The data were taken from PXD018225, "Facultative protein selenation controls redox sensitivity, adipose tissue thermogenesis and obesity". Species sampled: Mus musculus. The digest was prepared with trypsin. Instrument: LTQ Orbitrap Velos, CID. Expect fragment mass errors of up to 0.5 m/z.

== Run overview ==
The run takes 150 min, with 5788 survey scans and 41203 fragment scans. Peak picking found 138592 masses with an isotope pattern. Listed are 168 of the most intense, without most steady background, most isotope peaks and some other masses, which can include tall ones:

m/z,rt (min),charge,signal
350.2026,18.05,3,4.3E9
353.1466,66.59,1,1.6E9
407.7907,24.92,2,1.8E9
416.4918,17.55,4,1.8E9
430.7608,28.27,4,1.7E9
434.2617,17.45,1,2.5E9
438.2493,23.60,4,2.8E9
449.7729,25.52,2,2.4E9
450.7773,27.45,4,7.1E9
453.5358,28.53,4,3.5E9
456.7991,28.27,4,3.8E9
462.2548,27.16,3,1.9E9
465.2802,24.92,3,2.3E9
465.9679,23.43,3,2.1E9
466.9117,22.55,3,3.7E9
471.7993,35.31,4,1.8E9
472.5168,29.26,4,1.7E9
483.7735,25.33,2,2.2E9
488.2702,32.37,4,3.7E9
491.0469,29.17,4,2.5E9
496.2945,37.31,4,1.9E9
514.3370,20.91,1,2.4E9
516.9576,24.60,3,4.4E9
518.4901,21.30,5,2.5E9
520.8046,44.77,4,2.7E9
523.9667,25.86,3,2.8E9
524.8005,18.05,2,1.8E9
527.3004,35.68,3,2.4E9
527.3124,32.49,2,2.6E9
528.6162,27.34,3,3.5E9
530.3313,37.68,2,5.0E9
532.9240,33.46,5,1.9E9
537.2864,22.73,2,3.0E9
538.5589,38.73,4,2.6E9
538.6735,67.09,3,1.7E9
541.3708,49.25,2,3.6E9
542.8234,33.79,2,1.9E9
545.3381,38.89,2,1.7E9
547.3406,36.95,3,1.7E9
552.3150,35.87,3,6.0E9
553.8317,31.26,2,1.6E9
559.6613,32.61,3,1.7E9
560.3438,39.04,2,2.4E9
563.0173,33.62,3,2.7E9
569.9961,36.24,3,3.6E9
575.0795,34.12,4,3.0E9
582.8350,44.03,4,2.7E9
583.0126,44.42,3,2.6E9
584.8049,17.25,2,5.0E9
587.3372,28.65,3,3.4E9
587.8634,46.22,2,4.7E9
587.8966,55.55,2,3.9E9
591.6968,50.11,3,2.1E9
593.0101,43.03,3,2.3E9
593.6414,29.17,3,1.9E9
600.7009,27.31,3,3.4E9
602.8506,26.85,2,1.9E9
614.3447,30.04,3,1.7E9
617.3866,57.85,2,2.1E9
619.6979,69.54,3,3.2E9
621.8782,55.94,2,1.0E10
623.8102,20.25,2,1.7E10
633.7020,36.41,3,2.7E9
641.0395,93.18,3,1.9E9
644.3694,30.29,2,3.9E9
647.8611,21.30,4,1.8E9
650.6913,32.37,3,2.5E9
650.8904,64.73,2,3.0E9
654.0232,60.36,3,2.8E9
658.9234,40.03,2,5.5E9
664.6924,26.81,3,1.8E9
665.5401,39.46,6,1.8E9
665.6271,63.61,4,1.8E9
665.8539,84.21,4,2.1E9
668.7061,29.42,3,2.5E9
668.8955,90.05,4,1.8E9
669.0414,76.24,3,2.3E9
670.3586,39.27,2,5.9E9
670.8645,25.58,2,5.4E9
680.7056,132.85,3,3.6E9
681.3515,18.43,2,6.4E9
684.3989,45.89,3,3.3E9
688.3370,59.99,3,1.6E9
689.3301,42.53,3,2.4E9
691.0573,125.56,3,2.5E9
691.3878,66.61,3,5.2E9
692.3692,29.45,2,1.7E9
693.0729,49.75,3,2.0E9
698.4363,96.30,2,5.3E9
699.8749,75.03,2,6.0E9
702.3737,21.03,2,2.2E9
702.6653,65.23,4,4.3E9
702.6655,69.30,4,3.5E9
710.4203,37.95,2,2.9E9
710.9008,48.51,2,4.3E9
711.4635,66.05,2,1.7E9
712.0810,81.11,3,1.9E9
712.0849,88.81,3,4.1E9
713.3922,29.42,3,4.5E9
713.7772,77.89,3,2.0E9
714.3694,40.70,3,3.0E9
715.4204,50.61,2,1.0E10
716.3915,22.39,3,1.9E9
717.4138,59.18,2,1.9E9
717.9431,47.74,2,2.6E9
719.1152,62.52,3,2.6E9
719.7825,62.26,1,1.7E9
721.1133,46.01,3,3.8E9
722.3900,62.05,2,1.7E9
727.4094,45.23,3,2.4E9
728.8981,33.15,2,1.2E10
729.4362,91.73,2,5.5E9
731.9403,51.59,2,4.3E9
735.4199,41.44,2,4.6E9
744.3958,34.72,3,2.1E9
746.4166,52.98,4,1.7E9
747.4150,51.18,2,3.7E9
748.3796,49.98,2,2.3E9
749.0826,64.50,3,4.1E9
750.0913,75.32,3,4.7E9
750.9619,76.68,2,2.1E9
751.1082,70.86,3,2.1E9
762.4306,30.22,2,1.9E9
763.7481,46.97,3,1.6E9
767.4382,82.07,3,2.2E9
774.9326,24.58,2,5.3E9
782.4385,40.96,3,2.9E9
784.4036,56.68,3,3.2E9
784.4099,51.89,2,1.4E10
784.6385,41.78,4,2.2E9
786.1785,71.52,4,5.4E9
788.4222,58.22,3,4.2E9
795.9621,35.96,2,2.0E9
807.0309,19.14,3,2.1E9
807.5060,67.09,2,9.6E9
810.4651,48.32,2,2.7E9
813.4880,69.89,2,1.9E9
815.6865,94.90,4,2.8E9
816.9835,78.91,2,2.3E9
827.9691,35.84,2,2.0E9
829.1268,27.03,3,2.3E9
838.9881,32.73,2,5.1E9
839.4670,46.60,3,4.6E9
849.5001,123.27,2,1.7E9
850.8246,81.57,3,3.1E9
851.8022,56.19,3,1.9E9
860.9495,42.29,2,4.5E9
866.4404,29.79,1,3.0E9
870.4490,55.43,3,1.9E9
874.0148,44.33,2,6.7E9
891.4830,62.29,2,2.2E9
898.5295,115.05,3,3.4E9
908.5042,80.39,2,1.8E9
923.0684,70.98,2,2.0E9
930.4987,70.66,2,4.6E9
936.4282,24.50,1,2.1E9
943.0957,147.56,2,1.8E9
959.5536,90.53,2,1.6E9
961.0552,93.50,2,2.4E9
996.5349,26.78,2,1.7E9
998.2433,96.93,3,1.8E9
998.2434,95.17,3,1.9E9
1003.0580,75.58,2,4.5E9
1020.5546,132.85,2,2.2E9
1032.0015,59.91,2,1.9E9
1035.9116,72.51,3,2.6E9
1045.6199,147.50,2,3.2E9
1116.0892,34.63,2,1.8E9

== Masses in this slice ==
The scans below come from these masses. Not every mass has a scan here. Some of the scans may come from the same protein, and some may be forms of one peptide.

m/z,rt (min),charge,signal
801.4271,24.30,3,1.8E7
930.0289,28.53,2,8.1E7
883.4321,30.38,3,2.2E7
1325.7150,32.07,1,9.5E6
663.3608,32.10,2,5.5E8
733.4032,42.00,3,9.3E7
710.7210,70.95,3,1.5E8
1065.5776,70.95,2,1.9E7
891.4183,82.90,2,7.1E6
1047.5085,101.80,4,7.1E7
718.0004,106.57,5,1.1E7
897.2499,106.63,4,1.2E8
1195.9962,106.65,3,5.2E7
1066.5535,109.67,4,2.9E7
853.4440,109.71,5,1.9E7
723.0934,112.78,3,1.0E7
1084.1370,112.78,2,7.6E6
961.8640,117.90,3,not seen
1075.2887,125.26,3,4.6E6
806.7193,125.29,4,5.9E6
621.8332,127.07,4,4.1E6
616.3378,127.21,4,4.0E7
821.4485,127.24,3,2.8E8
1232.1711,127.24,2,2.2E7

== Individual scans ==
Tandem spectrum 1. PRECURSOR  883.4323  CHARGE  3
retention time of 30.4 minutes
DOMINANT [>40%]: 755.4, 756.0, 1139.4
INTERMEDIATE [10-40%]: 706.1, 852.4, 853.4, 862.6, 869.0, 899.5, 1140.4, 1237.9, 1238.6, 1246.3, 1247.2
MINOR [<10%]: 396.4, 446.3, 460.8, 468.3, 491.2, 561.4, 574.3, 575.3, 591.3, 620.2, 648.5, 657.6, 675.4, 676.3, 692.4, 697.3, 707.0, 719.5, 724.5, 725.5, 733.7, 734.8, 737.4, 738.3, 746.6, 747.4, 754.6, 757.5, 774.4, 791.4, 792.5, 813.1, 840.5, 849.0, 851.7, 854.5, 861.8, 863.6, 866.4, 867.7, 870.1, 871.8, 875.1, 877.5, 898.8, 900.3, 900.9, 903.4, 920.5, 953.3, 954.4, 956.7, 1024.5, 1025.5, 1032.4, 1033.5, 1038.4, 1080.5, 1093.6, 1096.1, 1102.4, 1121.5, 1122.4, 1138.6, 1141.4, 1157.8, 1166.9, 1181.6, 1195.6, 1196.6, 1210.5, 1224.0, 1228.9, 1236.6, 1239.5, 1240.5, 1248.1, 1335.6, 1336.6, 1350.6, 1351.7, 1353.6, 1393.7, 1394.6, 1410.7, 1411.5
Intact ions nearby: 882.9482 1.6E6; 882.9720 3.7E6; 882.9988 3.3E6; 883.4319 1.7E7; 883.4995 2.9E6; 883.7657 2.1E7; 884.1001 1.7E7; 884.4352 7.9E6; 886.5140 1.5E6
Peaks accounted for:
* 396.4 = y6 2+
* 446.3 = b2
* 460.8 = y7 2+
* 675.4 = y5-NH3
* 706.1 = y11 2+
* 737.4 = b4
* 738.3 = b4 isotope
* 755.4 = y12 2+
* 813.1 = y13 2+
* 852.4 = b5
* 853.4 = b5 isotope
* 898.8 = y15 2+
* 953.3 = b6
* 954.4 = b6 isotope
* 1122.4 = b8-NH3
* 1139.4 = b8
* 1140.4 = b8 isotope
* 1237.9 = b19 2+
* 1238.6 = b9
* 1239.5 = b9 isotope
* 1393.7 = y11-NH3
Candidates, best first:
#1 (+229.16)-SEQYDTADVPTYEEVTPYRR: high, 99%
From: MAGUK p55 subfamily member 7 (Mpp7, Q8BVD5)

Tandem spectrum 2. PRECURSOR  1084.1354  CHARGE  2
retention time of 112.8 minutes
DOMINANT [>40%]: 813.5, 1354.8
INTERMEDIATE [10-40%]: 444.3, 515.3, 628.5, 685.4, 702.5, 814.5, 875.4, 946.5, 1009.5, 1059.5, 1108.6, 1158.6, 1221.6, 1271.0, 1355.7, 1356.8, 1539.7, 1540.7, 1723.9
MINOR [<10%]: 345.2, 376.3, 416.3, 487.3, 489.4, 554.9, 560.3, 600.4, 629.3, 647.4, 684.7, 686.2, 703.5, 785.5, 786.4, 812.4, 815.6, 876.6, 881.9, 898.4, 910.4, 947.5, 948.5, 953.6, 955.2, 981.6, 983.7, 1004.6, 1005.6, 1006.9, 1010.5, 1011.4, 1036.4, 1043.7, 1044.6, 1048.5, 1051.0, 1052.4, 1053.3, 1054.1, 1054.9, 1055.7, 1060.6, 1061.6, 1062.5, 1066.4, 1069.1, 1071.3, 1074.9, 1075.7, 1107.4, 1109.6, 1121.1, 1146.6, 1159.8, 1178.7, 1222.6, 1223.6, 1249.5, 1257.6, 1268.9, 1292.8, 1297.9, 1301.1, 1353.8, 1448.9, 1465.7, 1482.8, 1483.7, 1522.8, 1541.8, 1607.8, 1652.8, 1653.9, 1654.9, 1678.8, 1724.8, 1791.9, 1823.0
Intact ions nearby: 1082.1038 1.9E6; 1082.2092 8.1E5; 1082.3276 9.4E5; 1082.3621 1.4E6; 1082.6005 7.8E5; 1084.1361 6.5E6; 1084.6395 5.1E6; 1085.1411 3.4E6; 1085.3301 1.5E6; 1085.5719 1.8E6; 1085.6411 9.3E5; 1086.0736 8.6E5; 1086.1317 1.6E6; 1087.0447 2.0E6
Peaks accounted for:
* 345.2 = b1
* 376.3 = y1
* 416.3 = a2
* 444.3 = b2
* 487.3 = a3
* 489.4 = y2
* 515.3 = b3
* 560.3 = y3
* 600.4 = a4
* 628.5 = b4
* 629.3 = b4 isotope
* 647.4 = y4
* 685.4 = b5
* 686.2 = b5 isotope
* 785.5 = a6
* 813.5 = b6
* 814.5 = b6 isotope
* 875.4 = y5
* 876.6 = y5 isotope
* 910.4 = b7
* 946.5 = y6
* 947.5 = y6 isotope
* 981.6 = a8
* 1009.5 = b8
* 1010.5 = b8 isotope
* 1059.5 = y7
* 1060.6 = y7 isotope
* 1108.6 = b9
* 1109.6 = b9 isotope
* 1158.6 = y8
* 1159.8 = y8 isotope
* 1221.6 = b10
* 1222.6 = b10 isotope
* 1257.6 = y9
* 1292.8 = b11
* 1354.8 = y10
* 1355.7 = y10 isotope
* 1482.8 = y11
* 1483.7 = y11 isotope
* 1522.8 = y12-NH3
* 1539.7 = y12
* 1540.7 = y12 isotope
* 1607.8 = b13
* 1652.8 = y13
* 1653.9 = y13 isotope
* 1678.8 = b14
* 1723.9 = y14
* 1724.8 = y14 isotope
* 1791.9 = b15
* 1823.0 = y15
Candidates, best first:
#1 (+229.16)-DVALGQPVVLAC(+125.05)SALK(+229.16): high, 99%
From: Probable gluconokinase (Idnk, Q8R0J8)

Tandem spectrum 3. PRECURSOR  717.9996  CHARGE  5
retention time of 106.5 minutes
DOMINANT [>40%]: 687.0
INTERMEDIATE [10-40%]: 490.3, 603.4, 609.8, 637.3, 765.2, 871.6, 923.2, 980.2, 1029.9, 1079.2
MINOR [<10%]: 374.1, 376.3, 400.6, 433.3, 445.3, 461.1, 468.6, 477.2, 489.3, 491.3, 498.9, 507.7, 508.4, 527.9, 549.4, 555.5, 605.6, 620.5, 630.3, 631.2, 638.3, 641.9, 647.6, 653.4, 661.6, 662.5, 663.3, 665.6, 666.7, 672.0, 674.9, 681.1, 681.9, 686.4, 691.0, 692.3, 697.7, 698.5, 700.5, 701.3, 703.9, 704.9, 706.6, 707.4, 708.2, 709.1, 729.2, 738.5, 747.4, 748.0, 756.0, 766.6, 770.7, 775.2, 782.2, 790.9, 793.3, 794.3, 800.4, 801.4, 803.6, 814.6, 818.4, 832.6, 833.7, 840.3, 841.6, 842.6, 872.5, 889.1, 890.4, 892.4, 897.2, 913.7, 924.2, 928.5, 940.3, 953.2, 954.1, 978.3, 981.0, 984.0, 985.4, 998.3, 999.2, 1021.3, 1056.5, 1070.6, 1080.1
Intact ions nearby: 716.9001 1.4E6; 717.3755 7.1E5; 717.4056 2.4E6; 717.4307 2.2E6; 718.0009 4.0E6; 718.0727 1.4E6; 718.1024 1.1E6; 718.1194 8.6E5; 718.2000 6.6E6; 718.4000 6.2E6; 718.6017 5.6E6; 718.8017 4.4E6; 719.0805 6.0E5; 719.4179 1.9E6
Peaks accounted for:
* 376.3 = y1
* 490.3 = y2
* 491.3 = y2 isotope
* 637.3 = y3
* 638.3 = y3 isotope
* 662.5 = b8 2+
* 765.2 = y11 2+
* 800.4 = y4
* 801.4 = y4 isotope
* 841.6 = b12 2+
* 871.6 = y13 2+
* 923.2 = b13 2+
* 928.5 = y5
* 980.2 = b14 2+
* 985.4 = y6
* 1029.9 = b15 2+
* 1056.5 = y7
* 1079.2 = b16 2+
Candidates, best first:
#1 (+229.16)-NPTDK(+229.16)PVIGISTYNVVPFEAGQYFNK(+229.16): high, 99%
From: Cytochrome c oxidase assembly protein COX11, mitochondrial (Cox11, Q6P8I6)

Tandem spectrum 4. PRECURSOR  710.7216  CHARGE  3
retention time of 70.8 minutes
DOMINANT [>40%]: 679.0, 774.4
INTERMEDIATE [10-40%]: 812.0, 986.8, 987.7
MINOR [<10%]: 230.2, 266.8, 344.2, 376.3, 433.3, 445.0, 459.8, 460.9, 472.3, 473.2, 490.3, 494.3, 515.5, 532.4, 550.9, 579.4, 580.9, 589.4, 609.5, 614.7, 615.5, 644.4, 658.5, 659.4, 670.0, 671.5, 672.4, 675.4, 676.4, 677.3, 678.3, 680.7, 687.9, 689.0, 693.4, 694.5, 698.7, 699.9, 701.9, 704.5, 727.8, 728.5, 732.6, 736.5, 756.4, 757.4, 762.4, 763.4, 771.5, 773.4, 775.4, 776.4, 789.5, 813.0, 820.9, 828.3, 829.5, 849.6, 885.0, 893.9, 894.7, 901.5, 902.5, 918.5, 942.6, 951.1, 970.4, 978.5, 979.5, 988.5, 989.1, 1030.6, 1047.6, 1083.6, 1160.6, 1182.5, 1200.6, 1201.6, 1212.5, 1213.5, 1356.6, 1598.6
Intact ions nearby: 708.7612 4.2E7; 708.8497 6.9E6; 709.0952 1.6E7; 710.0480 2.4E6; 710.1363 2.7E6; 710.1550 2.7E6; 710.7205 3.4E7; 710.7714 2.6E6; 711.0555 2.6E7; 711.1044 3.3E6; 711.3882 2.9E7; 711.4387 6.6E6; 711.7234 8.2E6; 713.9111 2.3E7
Peaks accounted for:
* 266.8 = y2 2+
* 459.8 = y5 2+
* 473.2 = b2
* 532.4 = y2
* 670.0 = y9-H2O 2+
* 679.0 = y9 2+
* 774.4 = b4
* 775.4 = b4 isotope
* 829.5 = y11 2+
* 893.9 = y12 2+
* 918.5 = y5
* 970.4 = b6
* 978.5 = b12 2+
* 1030.6 = y6-NH3
* 1212.5 = b8
* 1213.5 = b8 isotope
Candidates, best first:
#1 (+229.16)-NEWDPVIEWAEK(+229.16)R: high, 99%
From: ATP synthase mitochondrial F1 complex assembly factor 2 (Atpaf2, Q91YY4)

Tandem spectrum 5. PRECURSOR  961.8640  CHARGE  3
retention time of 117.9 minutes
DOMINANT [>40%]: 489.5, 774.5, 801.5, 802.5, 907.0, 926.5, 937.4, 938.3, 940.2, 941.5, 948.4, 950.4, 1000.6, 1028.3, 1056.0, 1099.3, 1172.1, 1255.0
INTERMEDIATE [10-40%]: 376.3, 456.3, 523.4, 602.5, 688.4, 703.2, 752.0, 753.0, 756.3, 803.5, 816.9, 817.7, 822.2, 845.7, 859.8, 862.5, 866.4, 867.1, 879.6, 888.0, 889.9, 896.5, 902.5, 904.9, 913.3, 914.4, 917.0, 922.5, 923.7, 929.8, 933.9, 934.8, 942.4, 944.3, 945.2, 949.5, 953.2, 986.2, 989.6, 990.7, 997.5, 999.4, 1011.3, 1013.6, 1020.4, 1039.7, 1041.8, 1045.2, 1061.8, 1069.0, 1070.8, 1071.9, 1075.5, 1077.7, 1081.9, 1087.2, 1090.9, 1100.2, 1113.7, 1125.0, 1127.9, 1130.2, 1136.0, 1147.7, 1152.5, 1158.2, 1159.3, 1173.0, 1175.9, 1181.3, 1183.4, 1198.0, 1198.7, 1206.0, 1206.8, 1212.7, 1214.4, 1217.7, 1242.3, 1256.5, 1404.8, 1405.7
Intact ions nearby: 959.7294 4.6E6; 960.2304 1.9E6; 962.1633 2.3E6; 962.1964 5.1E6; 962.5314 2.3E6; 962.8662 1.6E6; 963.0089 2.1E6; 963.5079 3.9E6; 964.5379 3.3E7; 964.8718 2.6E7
Peaks accounted for:
* 376.3 = y1
* 456.3 = b2
* 489.5 = y2
* 602.5 = y3
* 688.4 = b4
* 703.2 = b11 2+
* 774.5 = y5
* 801.5 = b5
* 802.5 = b5 isotope
* 816.9 = b13 2+
* 845.7 = y6
* 902.5 = y7
* 948.4 = b15 2+
* 950.4 = y16 2+
* 989.6 = y8
* 1020.4 = b17 2+
* 1056.0 = b18 2+
* 1152.5 = y9
* 1255.0 = b22 2+
* 1404.8 = b11
Candidates, best first:
#1 (+229.16)-IITMLPSSM(+15.99)NAVEVYSGAN(+0.98)GILK(+229.16): medium, 80%
From: 3-hydroxyisobutyrate dehydrogenase, mitochondrial (Hibadh, Q99L13), if the peptide is right

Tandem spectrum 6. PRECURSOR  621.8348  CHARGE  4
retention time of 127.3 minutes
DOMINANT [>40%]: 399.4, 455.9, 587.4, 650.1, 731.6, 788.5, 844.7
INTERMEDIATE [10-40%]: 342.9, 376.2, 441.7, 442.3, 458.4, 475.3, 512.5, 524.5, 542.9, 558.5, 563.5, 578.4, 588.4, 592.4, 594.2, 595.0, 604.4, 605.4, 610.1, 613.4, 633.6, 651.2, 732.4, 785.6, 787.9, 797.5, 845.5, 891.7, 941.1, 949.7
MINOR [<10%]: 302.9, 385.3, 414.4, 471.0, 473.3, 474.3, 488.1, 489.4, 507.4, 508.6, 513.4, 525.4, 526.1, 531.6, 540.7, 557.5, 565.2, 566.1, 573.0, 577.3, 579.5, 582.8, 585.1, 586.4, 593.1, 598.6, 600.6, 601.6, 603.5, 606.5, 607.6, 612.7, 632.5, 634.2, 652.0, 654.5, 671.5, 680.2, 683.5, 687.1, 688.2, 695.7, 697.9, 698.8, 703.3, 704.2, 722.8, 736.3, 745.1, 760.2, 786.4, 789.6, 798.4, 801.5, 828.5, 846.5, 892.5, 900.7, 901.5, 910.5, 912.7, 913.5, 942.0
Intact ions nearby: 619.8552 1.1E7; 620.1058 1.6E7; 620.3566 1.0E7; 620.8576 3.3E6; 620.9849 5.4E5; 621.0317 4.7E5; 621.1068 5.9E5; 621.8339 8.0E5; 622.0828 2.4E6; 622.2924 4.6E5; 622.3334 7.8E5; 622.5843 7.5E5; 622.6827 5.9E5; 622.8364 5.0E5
Peaks accounted for: none made
Candidates, best first: unidentified

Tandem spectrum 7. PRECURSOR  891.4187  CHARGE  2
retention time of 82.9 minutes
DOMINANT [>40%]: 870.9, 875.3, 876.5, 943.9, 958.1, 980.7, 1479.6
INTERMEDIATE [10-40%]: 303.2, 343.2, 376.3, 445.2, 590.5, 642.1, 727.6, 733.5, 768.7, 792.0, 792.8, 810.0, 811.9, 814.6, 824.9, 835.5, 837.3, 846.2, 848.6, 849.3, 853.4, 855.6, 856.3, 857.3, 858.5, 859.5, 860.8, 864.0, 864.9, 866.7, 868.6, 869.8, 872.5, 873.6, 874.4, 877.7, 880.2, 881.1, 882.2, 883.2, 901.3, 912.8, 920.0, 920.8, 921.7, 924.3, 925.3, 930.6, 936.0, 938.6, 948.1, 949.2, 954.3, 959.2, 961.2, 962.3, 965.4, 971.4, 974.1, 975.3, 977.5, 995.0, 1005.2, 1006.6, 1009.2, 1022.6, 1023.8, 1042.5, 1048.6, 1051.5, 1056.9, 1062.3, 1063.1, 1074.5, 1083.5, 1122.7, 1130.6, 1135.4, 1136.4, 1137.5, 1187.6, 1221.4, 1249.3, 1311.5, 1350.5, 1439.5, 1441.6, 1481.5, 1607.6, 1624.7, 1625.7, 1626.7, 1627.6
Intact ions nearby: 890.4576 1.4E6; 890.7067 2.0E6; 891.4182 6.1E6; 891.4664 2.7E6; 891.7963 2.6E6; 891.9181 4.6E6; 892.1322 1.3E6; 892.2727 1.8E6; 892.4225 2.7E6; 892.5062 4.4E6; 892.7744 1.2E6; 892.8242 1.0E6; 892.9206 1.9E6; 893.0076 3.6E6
Peaks accounted for:
* 303.2 = y2
* 343.2 = b1
* 846.2 = b4
* 883.2 = precursor-NH3 2+
* 1074.5 = b5
* 1083.5 = y7
* 1221.4 = b6
* 1311.5 = y8
* 1350.5 = b7
* 1439.5 = y9
* 1479.6 = b8
* 1607.6 = b9
Candidates, best first:
#1 (+229.16)-IQC(+125.05)FC(+125.05)FEEQR: fairly high, 90%
From: Cytochrome c oxidase assembly protein COX11, mitochondrial (Cox11, Q6P8I6)

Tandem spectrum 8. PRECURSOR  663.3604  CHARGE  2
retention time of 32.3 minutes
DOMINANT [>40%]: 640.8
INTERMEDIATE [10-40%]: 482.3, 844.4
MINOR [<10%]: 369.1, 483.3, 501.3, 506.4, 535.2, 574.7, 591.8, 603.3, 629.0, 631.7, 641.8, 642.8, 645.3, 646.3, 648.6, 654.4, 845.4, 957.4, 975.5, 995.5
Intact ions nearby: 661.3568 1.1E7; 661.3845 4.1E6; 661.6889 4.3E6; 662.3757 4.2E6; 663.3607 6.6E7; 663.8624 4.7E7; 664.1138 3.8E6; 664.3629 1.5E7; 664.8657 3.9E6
Peaks accounted for:
* 482.3 = y4
* 501.3 = b3
* 654.4 = precursor-H2O 2+
* 844.4 = b5
* 845.4 = b5 isotope
* 957.4 = b6
Candidates, best first:
#1 (+229.16)-TAVC(+125.05)DIPPR: high, 99%
From: Tubulin beta-5 chain (Tubb5, P99024) (or a close relative)

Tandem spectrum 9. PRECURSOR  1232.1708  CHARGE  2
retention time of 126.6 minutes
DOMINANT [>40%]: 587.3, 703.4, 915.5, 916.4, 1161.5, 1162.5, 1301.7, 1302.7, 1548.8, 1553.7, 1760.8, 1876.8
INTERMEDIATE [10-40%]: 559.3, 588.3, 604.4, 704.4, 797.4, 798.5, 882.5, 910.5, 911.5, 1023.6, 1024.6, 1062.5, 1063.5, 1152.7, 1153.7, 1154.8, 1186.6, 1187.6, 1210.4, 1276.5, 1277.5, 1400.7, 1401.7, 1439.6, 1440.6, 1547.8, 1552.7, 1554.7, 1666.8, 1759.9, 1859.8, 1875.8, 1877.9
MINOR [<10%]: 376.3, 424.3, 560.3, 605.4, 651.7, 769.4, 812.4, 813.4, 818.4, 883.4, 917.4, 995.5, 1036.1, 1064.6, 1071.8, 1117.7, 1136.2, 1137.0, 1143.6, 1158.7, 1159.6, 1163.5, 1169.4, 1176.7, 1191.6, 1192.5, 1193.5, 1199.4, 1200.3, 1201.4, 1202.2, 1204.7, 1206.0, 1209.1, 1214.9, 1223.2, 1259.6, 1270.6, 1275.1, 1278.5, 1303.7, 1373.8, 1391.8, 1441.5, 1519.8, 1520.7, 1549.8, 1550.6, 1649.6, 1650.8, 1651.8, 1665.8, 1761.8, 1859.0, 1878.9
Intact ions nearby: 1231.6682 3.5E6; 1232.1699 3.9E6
Peaks accounted for:
* 376.3 = y1
* 424.3 = b2
* 559.3 = a3
* 587.3 = b3
* 588.3 = b3 isotope
* 604.4 = y2
* 605.4 = y2 isotope
* 703.4 = y3
* 704.4 = y3 isotope
* 769.4 = a5
* 797.4 = b5
* 798.5 = b5 isotope
* 818.4 = y4
* 882.5 = a6
* 910.5 = b6
* 915.5 = y5
* 916.4 = y5 isotope
* 995.5 = a7
* 1023.6 = b7
* 1024.6 = b7 isotope
* 1062.5 = y6
* 1063.5 = y6 isotope
* 1143.6 = y7-H2O
* 1158.7 = a8
* 1161.5 = y7
* 1162.5 = y7 isotope
* 1186.6 = b8
* 1259.6 = y8-NH3
* 1276.5 = y8
* 1277.5 = y8 isotope
* 1301.7 = b9
* 1400.7 = b10
* 1439.6 = y9
* 1519.8 = a11
* 1547.8 = b11
* 1552.7 = y10
* 1665.8 = y11
* 1759.9 = b13
* 1875.8 = y13
Candidates, best first:
#1 (+229.16)-HGYPLILYDVFPDVC(+125.05)K(+229.16) with an M+1 precursor: high, 99%
From: 3-hydroxyisobutyrate dehydrogenase, mitochondrial (Hibadh, Q99L13)

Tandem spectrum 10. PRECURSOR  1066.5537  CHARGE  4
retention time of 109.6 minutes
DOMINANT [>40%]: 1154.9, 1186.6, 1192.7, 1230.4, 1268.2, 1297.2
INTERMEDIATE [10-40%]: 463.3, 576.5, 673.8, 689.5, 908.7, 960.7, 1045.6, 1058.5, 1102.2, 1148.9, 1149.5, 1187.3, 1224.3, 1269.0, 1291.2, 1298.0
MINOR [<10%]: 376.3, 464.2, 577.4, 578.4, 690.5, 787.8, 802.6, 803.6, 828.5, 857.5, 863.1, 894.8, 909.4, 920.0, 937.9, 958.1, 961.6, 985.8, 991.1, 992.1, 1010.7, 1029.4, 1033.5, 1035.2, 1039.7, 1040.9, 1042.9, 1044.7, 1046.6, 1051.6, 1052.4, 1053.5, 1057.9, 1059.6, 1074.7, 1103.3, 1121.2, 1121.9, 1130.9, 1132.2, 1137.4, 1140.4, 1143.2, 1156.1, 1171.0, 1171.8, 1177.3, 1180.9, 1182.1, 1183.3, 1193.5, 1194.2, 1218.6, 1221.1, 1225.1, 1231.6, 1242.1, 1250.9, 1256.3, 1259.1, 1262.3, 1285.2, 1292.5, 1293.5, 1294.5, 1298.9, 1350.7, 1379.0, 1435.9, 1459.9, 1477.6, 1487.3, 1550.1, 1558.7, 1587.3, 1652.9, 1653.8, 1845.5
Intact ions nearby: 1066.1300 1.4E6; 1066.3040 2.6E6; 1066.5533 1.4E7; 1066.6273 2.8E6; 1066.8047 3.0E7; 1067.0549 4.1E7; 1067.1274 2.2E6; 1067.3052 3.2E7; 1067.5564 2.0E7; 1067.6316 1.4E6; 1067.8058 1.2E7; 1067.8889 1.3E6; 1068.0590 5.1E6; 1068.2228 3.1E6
Peaks accounted for:
* 376.3 = y1
* 463.3 = y2
* 464.2 = y2 isotope
* 576.5 = y3
* 577.4 = y3 isotope
* 673.8 = b7 2+
* 689.5 = y4
* 690.5 = y4 isotope
* 802.6 = y5
* 803.6 = y5 isotope
* 894.8 = b18-H2O 3+ or b18-NH3 3+
* 908.7 = b10 2+
* 960.7 = y7
* 961.6 = y7 isotope
* 1058.5 = y20 2+ or b25 3+
* 1102.2 = b26 3+
* 1121.2 = b27 3+
* 1148.9 = y9
* 1154.9 = b28 3+
* 1183.3 = y31 3+
* 1187.3 = y22-H2O 2+
* 1192.7 = b29 3+
* 1230.4 = b30 3+
* 1350.7 = b18 2+
* 1435.9 = b21 2+
Candidates, best first:
#1 (+229.16)-K(+229.16)EAESC(+125.05)DC(+125.05)LQGFQLTHSLGGGTGSGMGTLLISK(+229.16): high, 99%
From: Tubulin beta-5 chain (Tubb5, P99024) (or a close relative)

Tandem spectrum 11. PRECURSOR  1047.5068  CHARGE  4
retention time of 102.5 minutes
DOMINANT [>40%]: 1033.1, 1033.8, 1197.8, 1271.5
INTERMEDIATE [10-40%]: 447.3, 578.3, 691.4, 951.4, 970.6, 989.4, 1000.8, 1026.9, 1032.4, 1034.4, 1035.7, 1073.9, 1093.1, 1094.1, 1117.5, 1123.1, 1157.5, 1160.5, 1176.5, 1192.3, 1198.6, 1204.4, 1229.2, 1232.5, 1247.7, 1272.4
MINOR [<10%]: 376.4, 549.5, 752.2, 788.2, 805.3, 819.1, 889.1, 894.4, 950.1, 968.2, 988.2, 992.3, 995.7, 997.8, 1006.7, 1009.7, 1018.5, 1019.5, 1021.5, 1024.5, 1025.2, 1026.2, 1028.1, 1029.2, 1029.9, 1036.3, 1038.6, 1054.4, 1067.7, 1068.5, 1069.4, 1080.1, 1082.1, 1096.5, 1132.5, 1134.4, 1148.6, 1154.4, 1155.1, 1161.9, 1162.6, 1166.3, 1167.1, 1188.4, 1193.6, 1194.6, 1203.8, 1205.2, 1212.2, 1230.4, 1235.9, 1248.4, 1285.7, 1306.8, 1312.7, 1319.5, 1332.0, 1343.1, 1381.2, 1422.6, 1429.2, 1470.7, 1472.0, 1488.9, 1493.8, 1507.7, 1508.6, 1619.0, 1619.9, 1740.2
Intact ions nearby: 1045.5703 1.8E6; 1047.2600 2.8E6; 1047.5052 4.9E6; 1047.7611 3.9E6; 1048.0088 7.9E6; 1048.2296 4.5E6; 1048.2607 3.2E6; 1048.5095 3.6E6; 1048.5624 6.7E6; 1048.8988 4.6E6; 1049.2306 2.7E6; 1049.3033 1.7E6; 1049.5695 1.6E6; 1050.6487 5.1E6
Peaks accounted for:
* 376.4 = y1
* 447.3 = y2
* 549.5 = y8 2+
* 578.3 = y3
* 691.4 = y4
* 1034.4 = b6
* 1093.1 = b17 2+
* 1193.6 = y10-H2O
* 1194.6 = y10-NH3
* 1285.7 = b21 2+
* 1343.1 = b22 2+
* 1507.7 = b10
Candidates, best first:
#1 (+229.16)-C(+125.05)WSSDTYNPVPGVMHGVPSSNNYQGGFGTTLMAK(+229.16) with an M+1 precursor: very low, 30%
#2 (+229.16)-C(+125.05)WSSDTYNPVPGVMHGVPSSNN(+0.98)YQGGFGTTLMAK(+229.16): very low, 20%
#3 (+229.16)-C(+125.05)WSSDTYNPVPGVMHGVPSSN(+0.98)NYQGGFGTTLMAK(+229.16): very low, 15%
#4 (+229.16)-C(+125.05)WSSDTYN(+0.98)PVPGVMHGVPSSNNYQGGFGTTLMAK(+229.16): very low, 10%
From: 3-hydroxyisobutyrate dehydrogenase, mitochondrial (Hibadh, Q99L13), if the peptide is right

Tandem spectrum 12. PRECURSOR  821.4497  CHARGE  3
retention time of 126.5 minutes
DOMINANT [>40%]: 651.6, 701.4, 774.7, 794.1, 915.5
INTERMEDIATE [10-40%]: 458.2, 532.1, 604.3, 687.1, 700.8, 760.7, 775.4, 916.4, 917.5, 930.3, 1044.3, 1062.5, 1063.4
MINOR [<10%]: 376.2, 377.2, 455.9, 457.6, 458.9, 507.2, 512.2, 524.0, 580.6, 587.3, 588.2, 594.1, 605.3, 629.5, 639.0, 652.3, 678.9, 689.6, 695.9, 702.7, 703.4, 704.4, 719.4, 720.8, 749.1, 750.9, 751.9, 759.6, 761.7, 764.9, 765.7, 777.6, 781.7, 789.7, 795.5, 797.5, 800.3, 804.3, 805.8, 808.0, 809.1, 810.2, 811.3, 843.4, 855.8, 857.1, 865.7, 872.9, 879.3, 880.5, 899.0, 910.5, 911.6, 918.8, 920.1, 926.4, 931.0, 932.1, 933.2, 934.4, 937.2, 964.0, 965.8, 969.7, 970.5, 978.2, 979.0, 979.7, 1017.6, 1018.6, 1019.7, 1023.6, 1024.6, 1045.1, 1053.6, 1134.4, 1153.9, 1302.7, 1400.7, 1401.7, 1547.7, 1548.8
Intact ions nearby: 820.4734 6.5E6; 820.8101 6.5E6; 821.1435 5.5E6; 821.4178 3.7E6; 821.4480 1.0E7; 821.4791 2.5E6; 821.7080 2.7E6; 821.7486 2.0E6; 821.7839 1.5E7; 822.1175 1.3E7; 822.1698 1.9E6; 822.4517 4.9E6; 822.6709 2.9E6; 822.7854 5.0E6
Peaks accounted for:
* 376.2 = y1
* 458.2 = y5 2+
* 532.1 = y6 2+
* 604.3 = y2
* 605.3 = y2 isotope
* 639.0 = y8 2+
* 651.6 = b9 2+
* 700.8 = b10 2+
* 703.4 = y3
* 704.4 = y3 isotope
* 774.7 = b11 2+
* 797.5 = b5
* 910.5 = b6
* 915.5 = y5
* 916.4 = y5 isotope
* 930.3 = b14 2+
* 1023.6 = b7
* 1024.6 = b7 isotope
* 1044.3 = b15 2+
* 1062.5 = y6
* 1063.4 = y6 isotope
* 1400.7 = b10
* 1401.7 = b10 isotope
* 1547.7 = b11
Candidates, best first:
#1 (+229.16)-HGYPLILYDVFPDVC(+125.05)K(+229.16): high, 99%
From: 3-hydroxyisobutyrate dehydrogenase, mitochondrial (Hibadh, Q99L13)

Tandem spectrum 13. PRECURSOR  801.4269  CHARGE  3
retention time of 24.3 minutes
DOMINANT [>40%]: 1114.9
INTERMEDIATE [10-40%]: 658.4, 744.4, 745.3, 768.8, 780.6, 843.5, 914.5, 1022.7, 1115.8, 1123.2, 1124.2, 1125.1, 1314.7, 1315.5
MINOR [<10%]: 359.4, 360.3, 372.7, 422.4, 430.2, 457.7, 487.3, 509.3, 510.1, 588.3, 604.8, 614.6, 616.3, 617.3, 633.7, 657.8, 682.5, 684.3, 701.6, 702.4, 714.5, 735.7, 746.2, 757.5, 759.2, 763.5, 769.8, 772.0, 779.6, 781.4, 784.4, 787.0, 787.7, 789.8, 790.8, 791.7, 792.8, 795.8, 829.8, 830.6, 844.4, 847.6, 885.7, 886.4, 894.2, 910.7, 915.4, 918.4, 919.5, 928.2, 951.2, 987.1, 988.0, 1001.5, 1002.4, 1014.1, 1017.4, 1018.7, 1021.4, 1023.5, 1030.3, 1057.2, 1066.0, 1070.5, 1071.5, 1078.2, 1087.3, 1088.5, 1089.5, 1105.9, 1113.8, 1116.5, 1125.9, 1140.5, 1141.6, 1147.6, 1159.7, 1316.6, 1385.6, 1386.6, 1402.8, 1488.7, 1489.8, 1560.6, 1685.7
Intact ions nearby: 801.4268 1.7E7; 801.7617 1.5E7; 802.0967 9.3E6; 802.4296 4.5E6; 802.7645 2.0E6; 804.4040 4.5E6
Peaks accounted for:
* 430.2 = b2
* 487.3 = b3
* 616.3 = b4
* 617.3 = b4 isotope
* 657.8 = y10 2+
* 701.6 = y11 2+
* 744.4 = b5
* 780.6 = y13 2+
* 843.5 = b6
* 844.4 = b6 isotope
* 847.6 = y5
* 894.2 = y15 2+
* 914.5 = b7
* 915.4 = b7 isotope
* 918.4 = y6
* 919.5 = y6 isotope
* 987.1 = y17 2+
* 1001.5 = b8
* 1002.4 = b8 isotope
* 1022.7 = y18 2+
* 1057.2 = b17 2+
* 1070.5 = b9-H2O
* 1114.9 = b18 2+
* 1314.7 = y10
* 1315.5 = y10 isotope
* 1385.6 = b12
* 1488.7 = y12
* 1489.8 = y12 isotope
Candidates, best first:
#1 (+229.16)-EAGEQVASSPAEVAEK(+229.16)ADR: high, 99%
From: 3-hydroxyisobutyrate dehydrogenase, mitochondrial (Hibadh, Q99L13)

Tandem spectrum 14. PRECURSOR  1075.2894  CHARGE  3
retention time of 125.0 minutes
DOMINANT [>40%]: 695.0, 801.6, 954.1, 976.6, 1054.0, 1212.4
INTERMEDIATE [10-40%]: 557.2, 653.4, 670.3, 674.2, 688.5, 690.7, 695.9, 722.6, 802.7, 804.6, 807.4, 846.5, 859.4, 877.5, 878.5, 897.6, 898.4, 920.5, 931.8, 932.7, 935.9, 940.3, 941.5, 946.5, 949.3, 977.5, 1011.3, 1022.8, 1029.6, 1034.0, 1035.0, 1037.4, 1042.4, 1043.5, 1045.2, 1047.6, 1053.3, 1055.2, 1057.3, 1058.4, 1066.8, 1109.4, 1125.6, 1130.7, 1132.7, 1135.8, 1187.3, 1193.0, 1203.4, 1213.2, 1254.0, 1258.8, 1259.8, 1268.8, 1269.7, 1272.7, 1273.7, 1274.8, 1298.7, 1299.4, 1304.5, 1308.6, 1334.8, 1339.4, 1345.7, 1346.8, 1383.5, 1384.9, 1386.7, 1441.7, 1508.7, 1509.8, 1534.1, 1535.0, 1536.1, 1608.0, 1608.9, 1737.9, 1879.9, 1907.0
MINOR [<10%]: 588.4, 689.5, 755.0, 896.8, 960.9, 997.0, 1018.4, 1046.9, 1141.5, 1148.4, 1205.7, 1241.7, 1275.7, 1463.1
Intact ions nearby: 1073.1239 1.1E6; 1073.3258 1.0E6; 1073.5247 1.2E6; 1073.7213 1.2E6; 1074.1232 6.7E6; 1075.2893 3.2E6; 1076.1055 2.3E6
Peaks accounted for:
* 688.5 = b4
* 689.5 = b4 isotope
* 695.0 = b11 2+
* 801.6 = b5
* 802.7 = b5 isotope
* 846.5 = y3 or y20 3+
* 940.3 = b15 2+
* 954.1 = y14 2+
* 1011.3 = y15 2+
* 1047.6 = b18 2+
* 1130.7 = y6
* 1212.4 = y19 2+
* 1258.8 = y8
* 1268.8 = y20 2+
* 1384.9 = y22 2+
* 1441.7 = y23 2+
* 1608.0 = y11
* 1608.9 = y11 isotope
* 1907.0 = y14
Candidates, best first:
#1 (+229.16)-IITMLPSSMNAVEVYSGANGILK(+229.16)K(+229.16): high, 99%
From: 3-hydroxyisobutyrate dehydrogenase, mitochondrial (Hibadh, Q99L13)

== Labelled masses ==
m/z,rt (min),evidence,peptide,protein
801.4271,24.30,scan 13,(+229.16)-EAGEQVASSPAEVAEK(+229.16)ADR,Hibadh
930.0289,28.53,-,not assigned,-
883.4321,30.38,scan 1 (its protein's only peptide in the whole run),(+229.16)-SEQYDTADVPTYEEVTPYRR,Mpp7 (rests on one peptide)
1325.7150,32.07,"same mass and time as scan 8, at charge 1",(+229.16)-TAVC(+125.05)DIPPR,Tubb5 (or a close relative)
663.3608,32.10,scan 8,(+229.16)-TAVC(+125.05)DIPPR,Tubb5 (or a close relative)
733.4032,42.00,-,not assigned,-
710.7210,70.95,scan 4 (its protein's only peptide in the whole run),(+229.16)-NEWDPVIEWAEK(+229.16)R,Atpaf2 (rests on one peptide)
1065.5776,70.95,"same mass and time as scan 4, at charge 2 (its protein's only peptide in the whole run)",(+229.16)-NEWDPVIEWAEK(+229.16)R,Atpaf2 (rests on one peptide)
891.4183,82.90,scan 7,(+229.16)-IQC(+125.05)FC(+125.05)FEEQR,Cox11
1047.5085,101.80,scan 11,(+229.16)-C(+125.05)WSSDTYNPVPGVMHGVPSSNNYQGGFGTTLMAK(+229.16) with an M+1 precursor (only a guess),"Hibadh, if the peptide is right"
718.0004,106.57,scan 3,(+229.16)-NPTDK(+229.16)PVIGISTYNVVPFEAGQYFNK(+229.16),Cox11
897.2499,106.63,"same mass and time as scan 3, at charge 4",(+229.16)-NPTDK(+229.16)PVIGISTYNVVPFEAGQYFNK(+229.16),Cox11
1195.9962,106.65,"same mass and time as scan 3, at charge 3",(+229.16)-NPTDK(+229.16)PVIGISTYNVVPFEAGQYFNK(+229.16),Cox11
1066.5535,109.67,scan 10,(+229.16)-K(+229.16)EAESC(+125.05)DC(+125.05)LQGFQLTHSLGGGTGSGMGTLLISK(+229.16),Tubb5 (or a close relative)
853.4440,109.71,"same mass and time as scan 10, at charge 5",(+229.16)-K(+229.16)EAESC(+125.05)DC(+125.05)LQGFQLTHSLGGGTGSGMGTLLISK(+229.16),Tubb5 (or a close relative)
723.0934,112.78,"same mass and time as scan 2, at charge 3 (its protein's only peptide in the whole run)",(+229.16)-DVALGQPVVLAC(+125.05)SALK(+229.16),Idnk (rests on one peptide)
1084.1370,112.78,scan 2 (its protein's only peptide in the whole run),(+229.16)-DVALGQPVVLAC(+125.05)SALK(+229.16),Idnk (rests on one peptide)
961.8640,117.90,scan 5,(+229.16)-IITMLPSSM(+15.99)NAVEVYSGAN(+0.98)GILK(+229.16) (uncertain),"Hibadh, if the peptide is right"
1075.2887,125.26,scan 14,(+229.16)-IITMLPSSMNAVEVYSGANGILK(+229.16)K(+229.16),Hibadh
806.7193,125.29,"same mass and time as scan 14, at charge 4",(+229.16)-IITMLPSSMNAVEVYSGANGILK(+229.16)K(+229.16),Hibadh
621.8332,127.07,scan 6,not assigned,-
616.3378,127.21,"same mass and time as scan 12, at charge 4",(+229.16)-HGYPLILYDVFPDVC(+125.05)K(+229.16),Hibadh
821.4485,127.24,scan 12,(+229.16)-HGYPLILYDVFPDVC(+125.05)K(+229.16),Hibadh
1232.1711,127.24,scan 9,(+229.16)-HGYPLILYDVFPDVC(+125.05)K(+229.16) with an M+1 precursor,Hibadh

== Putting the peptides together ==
- Scans 3 and 7: 2 peptides of Cytochrome c oxidase assembly protein COX11, mitochondrial (Cox11, Q6P8I6). These scans cover residues 188-223 of its 275 residues.
- Scans 8 and 10: 2 peptides of Tubulin beta-5 chain (Tubb5, P99024). These scans cover residues 122-154 and 351-359 of its 444 residues. Each could also come from a close relative.
- Scans 9, 12, 13 and 14: 3 peptides of 3-hydroxyisobutyrate dehydrogenase, mitochondrial (Hibadh, Q99L13). These scans cover residues 60-75 and 79-121 of its 335 residues. Scans 5 and 11 may belong here too.